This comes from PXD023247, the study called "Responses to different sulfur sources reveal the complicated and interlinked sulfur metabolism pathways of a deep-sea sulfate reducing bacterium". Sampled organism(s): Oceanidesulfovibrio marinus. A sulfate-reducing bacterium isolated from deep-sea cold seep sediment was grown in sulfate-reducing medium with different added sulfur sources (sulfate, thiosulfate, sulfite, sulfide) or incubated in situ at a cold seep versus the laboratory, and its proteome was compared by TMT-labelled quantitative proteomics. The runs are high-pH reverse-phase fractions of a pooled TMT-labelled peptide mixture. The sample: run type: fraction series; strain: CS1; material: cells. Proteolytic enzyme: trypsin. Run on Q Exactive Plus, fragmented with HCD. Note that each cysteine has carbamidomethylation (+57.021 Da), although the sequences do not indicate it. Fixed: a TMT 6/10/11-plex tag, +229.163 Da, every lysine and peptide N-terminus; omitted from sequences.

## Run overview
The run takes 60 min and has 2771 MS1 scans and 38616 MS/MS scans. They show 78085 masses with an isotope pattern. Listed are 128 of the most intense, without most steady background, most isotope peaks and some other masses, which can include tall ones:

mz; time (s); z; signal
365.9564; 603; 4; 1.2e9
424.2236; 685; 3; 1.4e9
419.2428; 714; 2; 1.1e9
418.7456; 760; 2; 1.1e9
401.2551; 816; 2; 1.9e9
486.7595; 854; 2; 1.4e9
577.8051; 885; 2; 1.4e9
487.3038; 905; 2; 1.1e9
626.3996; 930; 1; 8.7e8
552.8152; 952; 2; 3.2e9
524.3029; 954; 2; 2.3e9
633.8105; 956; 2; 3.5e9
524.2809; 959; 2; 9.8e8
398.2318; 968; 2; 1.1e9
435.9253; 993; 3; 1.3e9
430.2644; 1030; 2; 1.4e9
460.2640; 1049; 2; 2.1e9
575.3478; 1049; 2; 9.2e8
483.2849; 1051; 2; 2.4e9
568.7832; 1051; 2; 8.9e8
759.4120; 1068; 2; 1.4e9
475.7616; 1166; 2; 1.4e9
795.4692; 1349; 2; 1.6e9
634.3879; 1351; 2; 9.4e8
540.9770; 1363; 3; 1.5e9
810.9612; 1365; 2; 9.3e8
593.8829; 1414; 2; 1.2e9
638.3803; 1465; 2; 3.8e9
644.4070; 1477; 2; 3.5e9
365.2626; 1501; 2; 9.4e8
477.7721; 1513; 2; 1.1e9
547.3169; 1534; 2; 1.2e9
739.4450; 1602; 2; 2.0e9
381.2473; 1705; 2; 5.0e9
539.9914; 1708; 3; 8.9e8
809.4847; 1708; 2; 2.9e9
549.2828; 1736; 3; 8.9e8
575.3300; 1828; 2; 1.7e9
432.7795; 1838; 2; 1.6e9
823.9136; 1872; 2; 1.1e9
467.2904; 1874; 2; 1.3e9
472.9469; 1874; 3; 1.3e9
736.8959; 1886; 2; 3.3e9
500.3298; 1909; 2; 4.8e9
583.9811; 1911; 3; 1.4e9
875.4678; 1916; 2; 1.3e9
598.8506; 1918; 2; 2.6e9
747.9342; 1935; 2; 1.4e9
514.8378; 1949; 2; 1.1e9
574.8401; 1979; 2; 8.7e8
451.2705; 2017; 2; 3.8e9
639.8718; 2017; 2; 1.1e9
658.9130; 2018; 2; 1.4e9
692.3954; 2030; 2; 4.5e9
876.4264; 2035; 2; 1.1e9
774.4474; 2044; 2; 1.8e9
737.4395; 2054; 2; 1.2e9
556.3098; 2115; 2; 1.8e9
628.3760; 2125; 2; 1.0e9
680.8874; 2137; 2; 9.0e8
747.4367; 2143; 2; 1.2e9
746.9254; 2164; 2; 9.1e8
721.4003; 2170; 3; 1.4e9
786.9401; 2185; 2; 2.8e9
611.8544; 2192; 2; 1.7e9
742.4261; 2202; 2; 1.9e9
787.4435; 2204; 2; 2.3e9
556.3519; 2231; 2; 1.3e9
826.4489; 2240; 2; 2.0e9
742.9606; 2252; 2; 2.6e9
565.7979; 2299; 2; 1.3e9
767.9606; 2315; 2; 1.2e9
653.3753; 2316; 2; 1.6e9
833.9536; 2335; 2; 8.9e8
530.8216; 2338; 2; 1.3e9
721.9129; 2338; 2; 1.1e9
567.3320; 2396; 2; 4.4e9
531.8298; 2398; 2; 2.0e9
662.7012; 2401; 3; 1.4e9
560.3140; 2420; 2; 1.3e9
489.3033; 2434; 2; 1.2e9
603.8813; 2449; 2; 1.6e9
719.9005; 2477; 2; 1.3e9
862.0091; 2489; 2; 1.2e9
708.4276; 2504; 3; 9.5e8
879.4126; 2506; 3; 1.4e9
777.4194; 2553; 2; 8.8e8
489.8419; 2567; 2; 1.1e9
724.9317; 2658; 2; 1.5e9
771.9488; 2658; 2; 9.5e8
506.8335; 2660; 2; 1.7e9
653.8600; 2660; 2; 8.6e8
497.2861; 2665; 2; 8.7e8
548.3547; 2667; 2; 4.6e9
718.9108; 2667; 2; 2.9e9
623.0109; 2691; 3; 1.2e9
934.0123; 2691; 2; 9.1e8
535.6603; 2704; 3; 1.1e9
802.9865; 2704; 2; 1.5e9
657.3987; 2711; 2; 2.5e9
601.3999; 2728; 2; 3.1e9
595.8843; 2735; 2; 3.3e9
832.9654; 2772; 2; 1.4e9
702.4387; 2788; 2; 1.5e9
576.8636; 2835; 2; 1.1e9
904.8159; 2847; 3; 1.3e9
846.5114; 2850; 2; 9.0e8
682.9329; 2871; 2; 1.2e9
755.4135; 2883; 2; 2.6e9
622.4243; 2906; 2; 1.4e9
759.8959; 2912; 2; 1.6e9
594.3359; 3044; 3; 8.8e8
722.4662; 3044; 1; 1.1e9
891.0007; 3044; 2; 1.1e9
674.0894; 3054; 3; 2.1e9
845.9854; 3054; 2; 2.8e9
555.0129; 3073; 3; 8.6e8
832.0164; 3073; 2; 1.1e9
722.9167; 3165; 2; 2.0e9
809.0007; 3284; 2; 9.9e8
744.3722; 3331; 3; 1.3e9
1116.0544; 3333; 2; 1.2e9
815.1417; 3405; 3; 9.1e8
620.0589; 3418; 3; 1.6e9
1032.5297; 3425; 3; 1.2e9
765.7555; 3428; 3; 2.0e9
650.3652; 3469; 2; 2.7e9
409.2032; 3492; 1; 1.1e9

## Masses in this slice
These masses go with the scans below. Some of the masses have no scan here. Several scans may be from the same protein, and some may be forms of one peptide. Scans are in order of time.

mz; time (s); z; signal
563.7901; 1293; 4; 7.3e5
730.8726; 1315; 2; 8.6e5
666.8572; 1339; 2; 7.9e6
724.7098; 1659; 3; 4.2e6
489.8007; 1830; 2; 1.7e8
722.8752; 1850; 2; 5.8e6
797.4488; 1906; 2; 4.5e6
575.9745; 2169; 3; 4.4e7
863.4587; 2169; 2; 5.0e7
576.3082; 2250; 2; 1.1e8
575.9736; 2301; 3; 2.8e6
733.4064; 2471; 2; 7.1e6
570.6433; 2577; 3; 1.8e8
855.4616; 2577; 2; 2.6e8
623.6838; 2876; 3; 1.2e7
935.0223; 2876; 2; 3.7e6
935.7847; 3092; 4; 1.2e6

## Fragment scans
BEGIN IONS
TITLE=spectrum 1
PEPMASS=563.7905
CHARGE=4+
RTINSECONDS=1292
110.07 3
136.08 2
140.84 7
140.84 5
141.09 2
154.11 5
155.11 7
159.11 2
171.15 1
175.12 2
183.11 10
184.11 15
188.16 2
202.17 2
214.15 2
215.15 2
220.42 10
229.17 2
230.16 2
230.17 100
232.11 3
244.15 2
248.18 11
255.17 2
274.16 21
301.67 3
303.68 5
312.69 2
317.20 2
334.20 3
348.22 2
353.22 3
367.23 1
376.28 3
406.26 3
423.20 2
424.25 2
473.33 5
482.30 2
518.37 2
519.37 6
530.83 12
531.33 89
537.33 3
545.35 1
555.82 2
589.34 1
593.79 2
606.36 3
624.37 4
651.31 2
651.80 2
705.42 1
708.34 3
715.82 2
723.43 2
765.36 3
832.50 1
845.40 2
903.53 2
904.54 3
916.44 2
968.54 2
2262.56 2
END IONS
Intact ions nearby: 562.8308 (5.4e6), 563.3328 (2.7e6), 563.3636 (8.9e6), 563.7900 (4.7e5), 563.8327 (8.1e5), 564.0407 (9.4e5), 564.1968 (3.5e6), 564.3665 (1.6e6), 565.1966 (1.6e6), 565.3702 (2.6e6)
Plausible peptides:
* HGISVVEDAAQAHGAAYNGR (good, 90%)
Interpreted peaks:
110.07  immonium H
136.08  immonium Y
175.12  y1
230.17  cleaved tag
303.68  b4-H2O(2+)
312.69  b4(2+)
353.22  b5-H2O(2+)
367.23  b1
423.20  y8(2+)
424.25  b2
537.33  b3
593.79  y12(2+)
606.36  b4-H2O
624.37  b4
705.42  b5-H2O
708.34  y7
715.82  y14(2+)
723.43  b5
765.36  y15(2+)
845.40  y8
916.44  y9

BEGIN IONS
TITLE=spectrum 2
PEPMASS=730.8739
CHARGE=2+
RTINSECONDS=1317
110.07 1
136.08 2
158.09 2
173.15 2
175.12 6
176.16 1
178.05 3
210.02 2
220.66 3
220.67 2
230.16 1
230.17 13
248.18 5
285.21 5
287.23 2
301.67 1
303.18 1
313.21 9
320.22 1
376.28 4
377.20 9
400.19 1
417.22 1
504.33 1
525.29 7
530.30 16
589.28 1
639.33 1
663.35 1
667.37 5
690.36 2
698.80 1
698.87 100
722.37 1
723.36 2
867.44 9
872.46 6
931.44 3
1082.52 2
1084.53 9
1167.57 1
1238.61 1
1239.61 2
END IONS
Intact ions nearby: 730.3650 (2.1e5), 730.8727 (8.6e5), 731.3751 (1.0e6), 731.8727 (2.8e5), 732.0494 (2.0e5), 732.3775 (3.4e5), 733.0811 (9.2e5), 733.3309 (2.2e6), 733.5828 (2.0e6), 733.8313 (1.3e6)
Plausible peptides:
* M(ox)PDNIDINAGR (firm, 99%)
Interpreted peaks:
158.09  y1-NH3
175.12  y1
230.17  cleaved tag
303.18  y3
377.20  b1
400.19  y4-NH3
417.22  y4
525.29  b3-CH4SO
530.30  y5
589.28  b3
639.33  b4-CH4SO
698.87  parent-CH4SO(2+)
867.44  b6-CH4SO
872.46  y8
931.44  b6
1084.53  y10

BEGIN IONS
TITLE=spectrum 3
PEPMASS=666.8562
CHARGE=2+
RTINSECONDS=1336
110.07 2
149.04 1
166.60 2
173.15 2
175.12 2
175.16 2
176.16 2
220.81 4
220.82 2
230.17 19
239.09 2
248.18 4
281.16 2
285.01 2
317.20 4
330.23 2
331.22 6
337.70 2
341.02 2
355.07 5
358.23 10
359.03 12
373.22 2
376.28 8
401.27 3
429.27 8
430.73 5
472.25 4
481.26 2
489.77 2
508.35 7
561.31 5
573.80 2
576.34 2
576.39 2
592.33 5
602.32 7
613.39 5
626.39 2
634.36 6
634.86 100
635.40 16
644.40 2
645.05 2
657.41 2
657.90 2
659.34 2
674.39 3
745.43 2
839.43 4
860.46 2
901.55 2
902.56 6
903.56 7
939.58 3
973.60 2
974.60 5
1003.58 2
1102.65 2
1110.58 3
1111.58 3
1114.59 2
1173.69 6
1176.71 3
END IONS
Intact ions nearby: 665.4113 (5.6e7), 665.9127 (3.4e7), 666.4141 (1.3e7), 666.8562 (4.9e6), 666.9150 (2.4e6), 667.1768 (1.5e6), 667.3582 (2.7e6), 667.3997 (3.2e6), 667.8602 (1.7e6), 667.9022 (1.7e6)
Plausible peptides:
* SLGCM(ox)YK (good, 90%)
Interpreted peaks:
230.17  cleaved tag
317.20  b1
376.28  y1
634.86  parent-CH4SO(2+)
839.43  y5-CH4SO

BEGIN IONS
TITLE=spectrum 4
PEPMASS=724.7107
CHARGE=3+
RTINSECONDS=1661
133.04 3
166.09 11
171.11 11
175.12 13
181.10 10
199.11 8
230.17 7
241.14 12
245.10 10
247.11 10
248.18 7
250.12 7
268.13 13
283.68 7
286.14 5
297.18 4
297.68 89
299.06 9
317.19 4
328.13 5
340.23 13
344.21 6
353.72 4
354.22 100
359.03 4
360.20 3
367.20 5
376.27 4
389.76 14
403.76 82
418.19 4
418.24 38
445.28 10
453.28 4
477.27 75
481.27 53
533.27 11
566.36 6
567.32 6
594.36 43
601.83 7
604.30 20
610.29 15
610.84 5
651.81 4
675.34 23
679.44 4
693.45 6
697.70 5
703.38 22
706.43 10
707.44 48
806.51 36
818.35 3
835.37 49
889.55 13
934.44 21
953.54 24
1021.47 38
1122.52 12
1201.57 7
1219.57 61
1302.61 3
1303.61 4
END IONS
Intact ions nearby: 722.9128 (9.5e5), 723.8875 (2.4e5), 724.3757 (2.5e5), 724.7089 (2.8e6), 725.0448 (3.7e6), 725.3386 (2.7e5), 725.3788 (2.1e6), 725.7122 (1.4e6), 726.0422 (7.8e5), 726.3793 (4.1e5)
Plausible peptides:
* NHLLVM(ox)PTSVCAADTAAR (firm, 99%)
Interpreted peaks:
133.04  immonium C(cam)
171.11  int PT-CO
175.12  y1
181.10  int PT-H2O
199.11  int PT
230.17  cleaved tag
241.14  b2(2+)
245.10  int M(ox)P
247.11  int VM(ox)
268.13  int PTS-H2O
286.14  int PTS
297.68  b3(2+)
317.19  y3
344.21  b1
354.22  b4(2+)
360.20  int LVM(ox)
403.76  b5(2+)
418.19  y8(2+)
418.24  y4
453.28  a2
477.27  b6(2+)
481.27  b2
533.27  y5
566.36  a3
567.32  b8-H2O(2+)
594.36  b3
604.30  y6
610.29  y12(2+)
610.84  b9-H2O(2+)
675.34  y7
679.44  a4
703.38  parent-CH4SO(3+)
707.44  b4
806.51  b5
818.35  y8-NH3
835.37  y8
889.55  b6-CH4SO
934.44  y9
953.54  b6
1021.47  y10
1122.52  y11
1201.57  y12-H2O
1219.57  y12
1302.61  y13-CH4SO
1303.61  y13-CH4SO+i

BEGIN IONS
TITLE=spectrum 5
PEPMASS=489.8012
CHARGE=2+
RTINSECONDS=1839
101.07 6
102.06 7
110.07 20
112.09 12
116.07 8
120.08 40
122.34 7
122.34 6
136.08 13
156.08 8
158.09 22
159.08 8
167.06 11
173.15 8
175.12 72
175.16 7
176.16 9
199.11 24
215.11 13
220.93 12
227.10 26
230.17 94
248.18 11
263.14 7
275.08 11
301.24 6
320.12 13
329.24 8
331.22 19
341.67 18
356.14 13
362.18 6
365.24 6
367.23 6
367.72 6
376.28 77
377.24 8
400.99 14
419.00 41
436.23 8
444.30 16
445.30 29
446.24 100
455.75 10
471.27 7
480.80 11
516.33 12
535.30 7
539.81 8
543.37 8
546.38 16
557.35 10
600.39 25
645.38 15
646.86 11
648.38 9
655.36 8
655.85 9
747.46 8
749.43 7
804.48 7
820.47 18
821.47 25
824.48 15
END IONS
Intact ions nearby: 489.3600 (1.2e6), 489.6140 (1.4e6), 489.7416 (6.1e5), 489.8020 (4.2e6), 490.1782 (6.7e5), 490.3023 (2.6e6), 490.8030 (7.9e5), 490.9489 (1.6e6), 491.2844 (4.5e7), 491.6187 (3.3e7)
Plausible peptides:
* TIVGFGR (firm, 99%)
Interpreted peaks:
112.09  immonium R-NH3
120.08  immonium F
158.09  y1-NH3
175.12  y1
215.11  y2-NH3
230.17  cleaved tag
331.22  b1
362.18  y3-NH3
436.23  y4
444.30  b2
480.80  parent-H2O(2+)
535.30  y5
543.37  b3
600.39  b4
648.38  y6
747.46  b5
804.48  b6

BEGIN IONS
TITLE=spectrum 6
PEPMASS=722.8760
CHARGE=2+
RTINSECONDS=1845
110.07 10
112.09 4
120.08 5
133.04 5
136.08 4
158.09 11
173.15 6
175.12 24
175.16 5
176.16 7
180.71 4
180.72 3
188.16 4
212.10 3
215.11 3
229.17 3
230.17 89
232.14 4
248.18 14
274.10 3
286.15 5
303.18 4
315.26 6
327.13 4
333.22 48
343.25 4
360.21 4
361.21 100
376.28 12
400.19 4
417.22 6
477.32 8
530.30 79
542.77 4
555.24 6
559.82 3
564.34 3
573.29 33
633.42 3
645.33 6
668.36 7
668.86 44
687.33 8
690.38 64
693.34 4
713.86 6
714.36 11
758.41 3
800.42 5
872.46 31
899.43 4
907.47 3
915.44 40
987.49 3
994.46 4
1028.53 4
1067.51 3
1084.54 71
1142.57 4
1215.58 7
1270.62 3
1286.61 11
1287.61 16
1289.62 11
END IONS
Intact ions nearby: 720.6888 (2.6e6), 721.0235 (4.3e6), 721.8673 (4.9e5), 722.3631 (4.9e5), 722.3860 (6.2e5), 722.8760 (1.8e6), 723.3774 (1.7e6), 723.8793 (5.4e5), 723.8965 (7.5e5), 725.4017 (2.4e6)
Relative to scan 2, this peptide measures about 16.00 Da lighter. Recurring here: scan 2's y1, y3, y4, y5, y8 and y10. Shifted by that mass: that scan's b1 to 361.21, b3 to 573.29, b6 to 915.44.
Plausible peptides:
* MPDNIDINAGR (firm, 99%)
Interpreted peaks:
112.09  immonium R-NH3
158.09  y1-NH3
175.12  y1
215.11  y2-NH3
230.17  cleaved tag
232.14  y2
286.15  y3-NH3
303.18  y3
327.13  int PDN
333.22  a1
361.21  b1
400.19  y4-NH3
417.22  y4
530.30  y5
542.77  y10(2+)
555.24  int PDNID
573.29  b3
645.33  y6
687.33  b4
713.86  parent-H2O(2+)
714.36  parent-NH3(2+)
758.41  y7
800.42  b5
872.46  y8
915.44  b6
987.49  y9
1028.53  b7
1067.51  y10-NH3
1084.54  y10
1142.57  b8

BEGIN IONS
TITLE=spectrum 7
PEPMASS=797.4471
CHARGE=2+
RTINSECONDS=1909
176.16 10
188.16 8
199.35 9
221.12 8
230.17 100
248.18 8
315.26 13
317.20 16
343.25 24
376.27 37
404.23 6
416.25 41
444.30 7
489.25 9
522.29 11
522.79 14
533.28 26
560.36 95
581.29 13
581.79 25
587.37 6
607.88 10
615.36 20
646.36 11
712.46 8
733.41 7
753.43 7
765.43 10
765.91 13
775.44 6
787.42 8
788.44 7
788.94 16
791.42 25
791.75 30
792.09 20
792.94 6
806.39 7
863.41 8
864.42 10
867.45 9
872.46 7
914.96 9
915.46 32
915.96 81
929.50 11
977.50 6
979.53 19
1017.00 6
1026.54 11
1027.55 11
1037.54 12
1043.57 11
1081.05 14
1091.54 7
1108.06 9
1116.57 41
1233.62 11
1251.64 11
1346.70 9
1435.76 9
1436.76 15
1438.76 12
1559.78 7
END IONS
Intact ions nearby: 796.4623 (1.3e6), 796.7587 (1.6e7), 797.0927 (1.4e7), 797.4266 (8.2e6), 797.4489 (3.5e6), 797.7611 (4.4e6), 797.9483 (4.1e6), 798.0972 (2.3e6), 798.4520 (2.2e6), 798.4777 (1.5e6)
Plausible peptides:
* ITGNPETFEK (firm, 99%)
Interpreted peaks:
230.17  cleaved tag
315.26  a1
343.25  b1
376.27  y1
444.30  b2
587.37  a4
615.36  b4
753.43  y4
788.44  parent-H2O(2+)
788.94  parent-NH3(2+)
979.53  y6
1251.64  y9

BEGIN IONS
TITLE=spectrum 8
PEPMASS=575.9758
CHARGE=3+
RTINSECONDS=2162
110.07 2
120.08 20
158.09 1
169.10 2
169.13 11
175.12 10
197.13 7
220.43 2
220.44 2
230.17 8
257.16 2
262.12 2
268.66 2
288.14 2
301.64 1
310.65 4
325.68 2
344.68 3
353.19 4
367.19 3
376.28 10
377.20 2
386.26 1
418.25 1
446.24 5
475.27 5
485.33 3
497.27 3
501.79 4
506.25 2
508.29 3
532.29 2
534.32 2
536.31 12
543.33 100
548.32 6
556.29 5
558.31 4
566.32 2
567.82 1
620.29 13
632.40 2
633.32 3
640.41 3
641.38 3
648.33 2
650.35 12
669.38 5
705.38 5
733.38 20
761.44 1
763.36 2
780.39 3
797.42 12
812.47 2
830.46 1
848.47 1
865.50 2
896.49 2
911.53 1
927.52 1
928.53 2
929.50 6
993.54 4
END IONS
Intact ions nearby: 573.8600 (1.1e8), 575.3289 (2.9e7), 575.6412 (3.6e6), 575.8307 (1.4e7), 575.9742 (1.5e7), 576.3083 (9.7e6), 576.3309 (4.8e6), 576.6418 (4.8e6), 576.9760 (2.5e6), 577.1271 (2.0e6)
Plausible peptides:
* M(ox)ENIPVFNCK (firm, 99%)
Interpreted peaks:
120.08  immonium F
230.17  cleaved tag
268.66  y2(2+)
325.68  y3(2+)
376.28  y1
377.20  b1
497.27  y6(2+)
506.25  b2
536.31  y2
556.29  b3-CH4SO
620.29  b3
633.32  y3-NH3
650.35  y3
669.38  b4-CH4SO
705.38  a4
733.38  b4
780.39  y4-NH3
797.42  y4
865.50  b6-CH4SO
896.49  y5
929.50  b6
993.54  y6

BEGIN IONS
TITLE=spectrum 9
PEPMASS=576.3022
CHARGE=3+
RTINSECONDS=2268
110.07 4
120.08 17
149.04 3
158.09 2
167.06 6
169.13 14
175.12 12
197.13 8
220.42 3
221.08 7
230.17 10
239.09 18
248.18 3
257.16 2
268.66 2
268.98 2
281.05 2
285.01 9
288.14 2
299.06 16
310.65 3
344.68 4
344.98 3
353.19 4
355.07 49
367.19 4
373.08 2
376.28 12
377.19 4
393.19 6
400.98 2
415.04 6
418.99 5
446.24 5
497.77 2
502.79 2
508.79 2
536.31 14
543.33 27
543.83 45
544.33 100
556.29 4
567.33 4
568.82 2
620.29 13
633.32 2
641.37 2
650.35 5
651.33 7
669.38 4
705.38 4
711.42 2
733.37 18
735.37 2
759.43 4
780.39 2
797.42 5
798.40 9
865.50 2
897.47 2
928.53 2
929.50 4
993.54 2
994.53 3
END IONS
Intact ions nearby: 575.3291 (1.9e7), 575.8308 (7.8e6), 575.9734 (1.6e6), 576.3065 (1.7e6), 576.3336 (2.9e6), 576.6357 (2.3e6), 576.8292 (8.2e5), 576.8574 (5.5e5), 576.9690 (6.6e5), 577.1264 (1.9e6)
Against scan 8, this peptide measures about 0.98 Da heavier. Recurring here: scan 8's b3, b4, b6, y1, y2 and y2(2+). Shifted by that mass, divided by the ion's charge: scan 8's y3 to 651.33, y4 to 798.40, y5 to 897.47, y6 to 994.53, y6(2+) to 497.77.
Plausible peptides:
* M(ox)ENIPVFN(deam)CK (good, 95%)
Interpreted peaks:
120.08  immonium F
230.17  cleaved tag
268.66  y2(2+)
376.28  y1
497.77  y6(2+)
536.31  y2
556.29  b3-CH4SO
620.29  b3
633.32  y3-H2O
651.33  y3
669.38  b4-CH4SO
705.38  a4
733.37  b4
780.39  y4-H2O
798.40  y4
865.50  b6-CH4SO
897.47  y5
929.50  b6
994.53  y6

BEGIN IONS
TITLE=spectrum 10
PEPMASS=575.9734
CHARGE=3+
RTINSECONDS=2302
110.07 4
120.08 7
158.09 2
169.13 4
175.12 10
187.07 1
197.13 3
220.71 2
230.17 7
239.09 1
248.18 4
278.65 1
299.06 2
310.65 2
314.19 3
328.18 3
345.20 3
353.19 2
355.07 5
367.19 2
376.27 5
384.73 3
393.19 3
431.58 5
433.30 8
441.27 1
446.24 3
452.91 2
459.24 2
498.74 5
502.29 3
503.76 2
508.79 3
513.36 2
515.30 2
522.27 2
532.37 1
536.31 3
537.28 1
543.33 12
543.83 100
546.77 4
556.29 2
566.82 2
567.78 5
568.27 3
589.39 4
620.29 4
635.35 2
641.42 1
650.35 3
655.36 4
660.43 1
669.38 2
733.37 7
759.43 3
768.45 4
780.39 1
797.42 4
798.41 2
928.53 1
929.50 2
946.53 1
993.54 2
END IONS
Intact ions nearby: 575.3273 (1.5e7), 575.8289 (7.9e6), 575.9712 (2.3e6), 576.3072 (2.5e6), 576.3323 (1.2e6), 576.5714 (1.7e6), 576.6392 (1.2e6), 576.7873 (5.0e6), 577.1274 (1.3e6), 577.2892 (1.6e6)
Same precursor as scan 8, but 2 min later. Recurring here: scan 8's b3, b4, b6, y1, y2, y3, y4 and y6.
Plausible peptides:
* M(ox)ENIPVFNCK (good, 90%)
Interpreted peaks:
120.08  immonium F
230.17  cleaved tag
376.27  y1
536.31  y2
556.29  b3-CH4SO
620.29  b3
650.35  y3
669.38  b4-CH4SO
733.37  b4
780.39  y4-NH3
797.42  y4
929.50  b6
993.54  y6

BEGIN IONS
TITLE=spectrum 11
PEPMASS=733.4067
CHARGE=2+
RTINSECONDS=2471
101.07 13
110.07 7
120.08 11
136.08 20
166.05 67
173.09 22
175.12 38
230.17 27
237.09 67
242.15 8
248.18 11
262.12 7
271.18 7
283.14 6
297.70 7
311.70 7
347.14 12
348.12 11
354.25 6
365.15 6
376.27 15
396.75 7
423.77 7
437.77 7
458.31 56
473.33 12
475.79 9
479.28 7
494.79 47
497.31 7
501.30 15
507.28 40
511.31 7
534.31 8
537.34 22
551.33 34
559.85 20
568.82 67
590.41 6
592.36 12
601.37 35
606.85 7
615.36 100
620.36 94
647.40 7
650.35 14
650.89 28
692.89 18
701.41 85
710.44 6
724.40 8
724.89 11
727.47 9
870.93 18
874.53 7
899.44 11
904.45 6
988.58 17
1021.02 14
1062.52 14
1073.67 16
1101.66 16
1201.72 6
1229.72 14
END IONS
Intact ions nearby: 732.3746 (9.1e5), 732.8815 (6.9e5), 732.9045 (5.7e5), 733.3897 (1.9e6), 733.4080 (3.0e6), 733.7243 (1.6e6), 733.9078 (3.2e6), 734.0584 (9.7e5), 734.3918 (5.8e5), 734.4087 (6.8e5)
Plausible peptides:
* RDIIFNLQAM(ox) (firm, 99%)
Interpreted peaks:
101.07  immonium Q
120.08  immonium F
166.05  y1
173.09  y2-CH4SO
230.17  cleaved tag
237.09  y2
347.14  y3-H2O
348.12  y3-NH3
365.15  y3
437.77  b5(2+)
494.79  b6(2+)
501.30  b2
551.33  b7(2+)
606.85  b8-NH3(2+)
615.36  b8(2+)
650.89  b9(2+)
701.41  parent-CH4SO(2+)
710.44  b4-NH3
724.40  parent-H2O(2+)
724.89  parent-NH3(2+)
727.47  b4
874.53  b5
988.58  b6
1062.52  y9-H2O
1073.67  a7
1101.66  b7
1201.72  a8
1229.72  b8

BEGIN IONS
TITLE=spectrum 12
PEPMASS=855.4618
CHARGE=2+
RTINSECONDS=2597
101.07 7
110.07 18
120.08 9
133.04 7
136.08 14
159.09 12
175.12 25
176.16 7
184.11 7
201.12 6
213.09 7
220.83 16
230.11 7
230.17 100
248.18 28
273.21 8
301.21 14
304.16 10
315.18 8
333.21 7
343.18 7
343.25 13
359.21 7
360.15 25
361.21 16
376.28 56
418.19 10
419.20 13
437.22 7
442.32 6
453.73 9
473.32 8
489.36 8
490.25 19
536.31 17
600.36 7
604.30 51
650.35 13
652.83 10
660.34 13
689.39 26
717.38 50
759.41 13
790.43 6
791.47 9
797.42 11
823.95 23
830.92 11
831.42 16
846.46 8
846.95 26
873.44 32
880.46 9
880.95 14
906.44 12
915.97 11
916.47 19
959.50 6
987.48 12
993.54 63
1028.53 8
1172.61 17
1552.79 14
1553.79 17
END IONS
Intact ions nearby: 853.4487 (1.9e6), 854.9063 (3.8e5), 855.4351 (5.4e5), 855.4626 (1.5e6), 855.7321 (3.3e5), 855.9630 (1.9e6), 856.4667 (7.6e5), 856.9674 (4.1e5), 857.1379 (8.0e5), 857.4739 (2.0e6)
Against scan 10, the neutral mass is about 15.99 Da lighter. Shared peaks include scan 10's y1, y2, y3, y4 and y6. Moved by the same mass: that scan's b3 to 604.30, b4 to 717.38.
Plausible peptides:
* MENIPVFNCK (firm, 99%)
Interpreted peaks:
120.08  immonium F
133.04  immonium C(cam)
230.17  cleaved tag
333.21  a1
361.21  b1
376.28  y1
490.25  b2
536.31  y2
604.30  b3
650.35  y3
689.39  a4
717.38  b4
797.42  y4
846.46  parent-H2O(2+)
846.95  parent-NH3(2+)
993.54  y6

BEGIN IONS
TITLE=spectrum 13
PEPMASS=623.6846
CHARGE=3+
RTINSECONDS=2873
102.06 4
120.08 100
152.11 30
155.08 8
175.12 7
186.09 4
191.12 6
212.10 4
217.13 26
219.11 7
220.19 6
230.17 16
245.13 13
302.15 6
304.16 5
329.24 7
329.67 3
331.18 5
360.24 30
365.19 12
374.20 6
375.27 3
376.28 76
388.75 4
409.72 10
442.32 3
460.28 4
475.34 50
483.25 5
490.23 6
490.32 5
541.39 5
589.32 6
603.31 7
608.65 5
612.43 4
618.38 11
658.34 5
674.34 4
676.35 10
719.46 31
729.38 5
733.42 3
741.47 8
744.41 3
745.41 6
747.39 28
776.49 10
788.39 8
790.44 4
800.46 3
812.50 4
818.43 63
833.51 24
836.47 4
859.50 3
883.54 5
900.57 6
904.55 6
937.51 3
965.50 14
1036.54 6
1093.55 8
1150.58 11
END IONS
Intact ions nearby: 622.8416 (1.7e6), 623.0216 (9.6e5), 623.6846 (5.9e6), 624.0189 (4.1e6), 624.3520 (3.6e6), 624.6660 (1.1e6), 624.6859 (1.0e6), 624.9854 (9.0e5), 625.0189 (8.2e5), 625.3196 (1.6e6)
Plausible peptides:
* VMESAAFAGGPFVK (firm, 99%)
Interpreted peaks:
102.06  immonium E
120.08  immonium F
155.08  int GP
186.09  int AGG
191.12  int AF-CO
212.10  int GGP
217.13  int PF-CO
219.11  int AF
230.17  cleaved tag
245.13  int PF
302.15  int GPF
329.24  b1
360.24  y4(2+)
376.28  y1
388.75  y5(2+)
460.28  b2
475.34  y2
589.32  b3
658.34  b4-H2O
676.35  b4
719.46  y4
729.38  b5-H2O
747.39  b5
776.49  y5
818.43  b6
833.51  y6
904.55  y7
937.51  a7
965.50  b7
1036.54  b8
1093.55  b9
1150.58  b10

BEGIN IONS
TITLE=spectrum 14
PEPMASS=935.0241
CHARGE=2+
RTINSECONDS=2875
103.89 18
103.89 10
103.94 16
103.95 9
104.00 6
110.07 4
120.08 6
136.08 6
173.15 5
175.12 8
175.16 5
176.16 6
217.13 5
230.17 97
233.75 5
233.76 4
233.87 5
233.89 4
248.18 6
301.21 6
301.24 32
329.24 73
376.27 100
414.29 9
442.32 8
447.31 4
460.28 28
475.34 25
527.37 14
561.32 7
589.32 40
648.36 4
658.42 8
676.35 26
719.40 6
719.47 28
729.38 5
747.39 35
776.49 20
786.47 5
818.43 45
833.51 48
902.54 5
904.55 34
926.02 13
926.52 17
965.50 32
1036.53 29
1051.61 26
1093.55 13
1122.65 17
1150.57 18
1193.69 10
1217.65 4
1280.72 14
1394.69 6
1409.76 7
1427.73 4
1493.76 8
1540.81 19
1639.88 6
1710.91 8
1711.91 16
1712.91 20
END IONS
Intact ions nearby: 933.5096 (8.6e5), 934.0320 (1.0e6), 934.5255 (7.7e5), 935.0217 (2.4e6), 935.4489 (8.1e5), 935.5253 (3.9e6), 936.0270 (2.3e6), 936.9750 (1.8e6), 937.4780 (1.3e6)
Same neutral mass as scan 13, in a different charge state and at about the same time. The peaks in common include scan 13's b9, b10, y1, y2, y4, y5, y6 and y7.
Plausible peptides:
* VMESAAFAGGPFVK (firm, 99%)
Interpreted peaks:
120.08  immonium F
230.17  cleaved tag
301.24  a1
329.24  b1
376.27  y1
460.28  b2
475.34  y2
561.32  a3
589.32  b3
648.36  a4
676.35  b4
719.40  a5
719.47  y4
729.38  b5-H2O
747.39  b5
776.49  y5
818.43  b6
833.51  y6
904.55  y7
926.02  parent-H2O(2+)
926.52  parent-H2O(2+)+i
965.50  b7
1036.53  b8
1051.61  y8
1093.55  b9
1122.65  y9
1150.57  b10
1193.69  y10
1280.72  y11
1394.69  b12
1409.76  y12
1493.76  b13
1540.81  y13

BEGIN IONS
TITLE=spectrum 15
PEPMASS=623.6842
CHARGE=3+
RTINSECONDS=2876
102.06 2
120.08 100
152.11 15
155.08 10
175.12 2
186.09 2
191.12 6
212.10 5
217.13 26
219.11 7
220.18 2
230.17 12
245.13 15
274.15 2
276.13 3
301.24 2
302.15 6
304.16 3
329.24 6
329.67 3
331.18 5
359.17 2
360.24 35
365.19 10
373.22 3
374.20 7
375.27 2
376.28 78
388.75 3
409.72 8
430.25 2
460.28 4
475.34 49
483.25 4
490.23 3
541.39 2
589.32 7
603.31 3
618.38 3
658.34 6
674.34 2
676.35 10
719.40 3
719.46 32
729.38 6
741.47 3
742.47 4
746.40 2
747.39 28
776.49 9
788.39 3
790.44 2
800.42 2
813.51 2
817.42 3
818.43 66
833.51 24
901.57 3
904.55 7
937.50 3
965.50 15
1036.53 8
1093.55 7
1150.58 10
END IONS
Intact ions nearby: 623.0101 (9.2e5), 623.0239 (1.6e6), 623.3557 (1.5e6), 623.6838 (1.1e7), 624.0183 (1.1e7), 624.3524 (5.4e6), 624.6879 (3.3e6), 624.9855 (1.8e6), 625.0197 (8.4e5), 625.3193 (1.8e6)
The same precursor as scan 13 and at about the same time. Shared peaks include scan 13's y1, y2, y4, y4(2+), y5, y5(2+), y6 and y7.
Plausible peptides:
* VMESAAFAGGPFVK (firm, 99%)
Interpreted peaks:
102.06  immonium E
120.08  immonium F
155.08  int GP
186.09  int AGG
191.12  int AF-CO
212.10  int GGP
217.13  int PF-CO
219.11  int AF
230.17  cleaved tag
245.13  int PF
276.13  int FAG
301.24  a1
302.15  int GPF
329.24  b1
359.17  int GGPF
360.24  y4(2+)
376.28  y1
388.75  y5(2+)
460.28  b2
475.34  y2
589.32  b3
658.34  b4-H2O
676.35  b4
719.40  a5
719.46  y4
729.38  b5-H2O
747.39  b5
776.49  y5
800.42  b6-H2O
818.43  b6
833.51  y6
904.55  y7
937.50  a7
965.50  b7
1036.53  b8
1093.55  b9
1150.58  b10

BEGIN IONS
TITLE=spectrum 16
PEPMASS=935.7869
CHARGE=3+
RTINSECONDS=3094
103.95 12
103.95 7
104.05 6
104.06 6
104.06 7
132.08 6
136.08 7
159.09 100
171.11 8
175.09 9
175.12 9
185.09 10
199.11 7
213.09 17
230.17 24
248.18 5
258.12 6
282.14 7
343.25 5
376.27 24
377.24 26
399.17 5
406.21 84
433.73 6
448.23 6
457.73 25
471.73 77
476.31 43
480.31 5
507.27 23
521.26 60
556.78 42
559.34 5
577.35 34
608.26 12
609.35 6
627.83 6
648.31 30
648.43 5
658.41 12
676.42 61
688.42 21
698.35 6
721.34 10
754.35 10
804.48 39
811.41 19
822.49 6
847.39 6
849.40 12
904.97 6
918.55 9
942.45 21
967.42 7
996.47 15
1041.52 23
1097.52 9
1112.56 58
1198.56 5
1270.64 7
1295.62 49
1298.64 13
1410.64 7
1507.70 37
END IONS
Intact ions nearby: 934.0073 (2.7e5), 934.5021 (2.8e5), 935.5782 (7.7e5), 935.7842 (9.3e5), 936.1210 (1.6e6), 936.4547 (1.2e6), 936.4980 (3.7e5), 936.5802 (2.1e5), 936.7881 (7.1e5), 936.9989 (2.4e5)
Plausible peptides:
* IHESDMVAWPDPTTFQICSWR (firm, 99%)
Interpreted peaks:
104.05  immonium M
159.09  immonium W
171.11  int VA
175.12  y1
185.09  int PD-CO
199.11  int PT
213.09  int PD
230.17  cleaved tag
258.12  int AW
343.25  b1
399.17  int WPD
406.21  b5(2+)
448.23  y3
471.73  b6(2+)
480.31  b2
521.26  b7(2+)
556.78  b8(2+)
608.26  y4
609.35  b3
648.31  y10(2+)
698.35  b10(2+)
721.34  y5
754.35  y12(2+)
811.41  b5
847.39  y13(2+)
849.40  y6
942.45  b6
996.47  y7
1041.52  b7
1097.52  y8
1112.56  b8
1198.56  y9
1270.64  a9
1295.62  y10
1298.64  b9
1410.64  y11
1507.70  y12

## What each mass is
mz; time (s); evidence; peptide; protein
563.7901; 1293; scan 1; HGISVVEDAAQAHGAAYNGR; DegT/DnrJ/EryC1/StrS family aminotransferase (A0ABX6NAX2)
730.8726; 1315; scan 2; M(ox)PDNIDINAGR; Altronate dehydratase (A0ABX6NMA0)
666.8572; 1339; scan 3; SLGCM(ox)YK; Altronate dehydratase (A0ABX6NMA0)
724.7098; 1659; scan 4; NHLLVM(ox)PTSVCAADTAAR; Altronate dehydratase (A0ABX6NMA0)
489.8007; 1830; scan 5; TIVGFGR; Altronate dehydratase (A0ABX6NMA0)
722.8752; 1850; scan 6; MPDNIDINAGR; Altronate dehydratase (A0ABX6NMA0)
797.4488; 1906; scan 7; ITGNPETFEK; Altronate dehydratase (A0ABX6NMA0)
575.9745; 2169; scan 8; M(ox)ENIPVFNCK; Glutamine synthetase (A0A6P1ZJN8)
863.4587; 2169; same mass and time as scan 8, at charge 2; M(ox)ENIPVFNCK; Glutamine synthetase (A0A6P1ZJN8)
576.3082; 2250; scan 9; M(ox)ENIPVFN(deam)CK; Glutamine synthetase (A0A6P1ZJN8)
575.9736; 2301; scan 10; M(ox)ENIPVFNCK; Glutamine synthetase (A0A6P1ZJN8)
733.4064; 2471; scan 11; RDIIFNLQAM(ox); Glutamine synthetase (A0A6P1ZJN8)
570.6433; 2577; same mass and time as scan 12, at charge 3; MENIPVFNCK; Glutamine synthetase (A0A6P1ZJN8)
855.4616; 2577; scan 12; MENIPVFNCK; Glutamine synthetase (A0A6P1ZJN8)
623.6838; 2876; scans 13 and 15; VMESAAFAGGPFVK; DegT/DnrJ/EryC1/StrS family aminotransferase (A0ABX6NAX2)
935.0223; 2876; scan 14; VMESAAFAGGPFVK; DegT/DnrJ/EryC1/StrS family aminotransferase (A0ABX6NAX2)
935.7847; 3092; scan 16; IHESDMVAWPDPTTFQICSWR; Glutamine synthetase (A0A6P1ZJN8)

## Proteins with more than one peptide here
- Scans 1, 13, 14 and 15: 2 peptides of DegT/DnrJ/EryC1/StrS family aminotransferase (E8L03_01805, A0ABX6NAX2). These scans cover residues 26-39 and 150-169 of its 367 residues.
- Scans 2, 3, 4, 5, 6 and 7: 5 peptides of Altronate dehydratase (E8L03_20630, A0ABX6NMA0). These scans cover residues 17-34, 64-70, 247-253 and 319-339 of its 386 residues.
- Scans 8, 9, 10, 11, 12 and 16: 3 peptides of Glutamine synthetase (DQK91_03950, A0A6P1ZJN8). These scans cover residues 1-10, 69-89 and 171-180 of its 448 residues.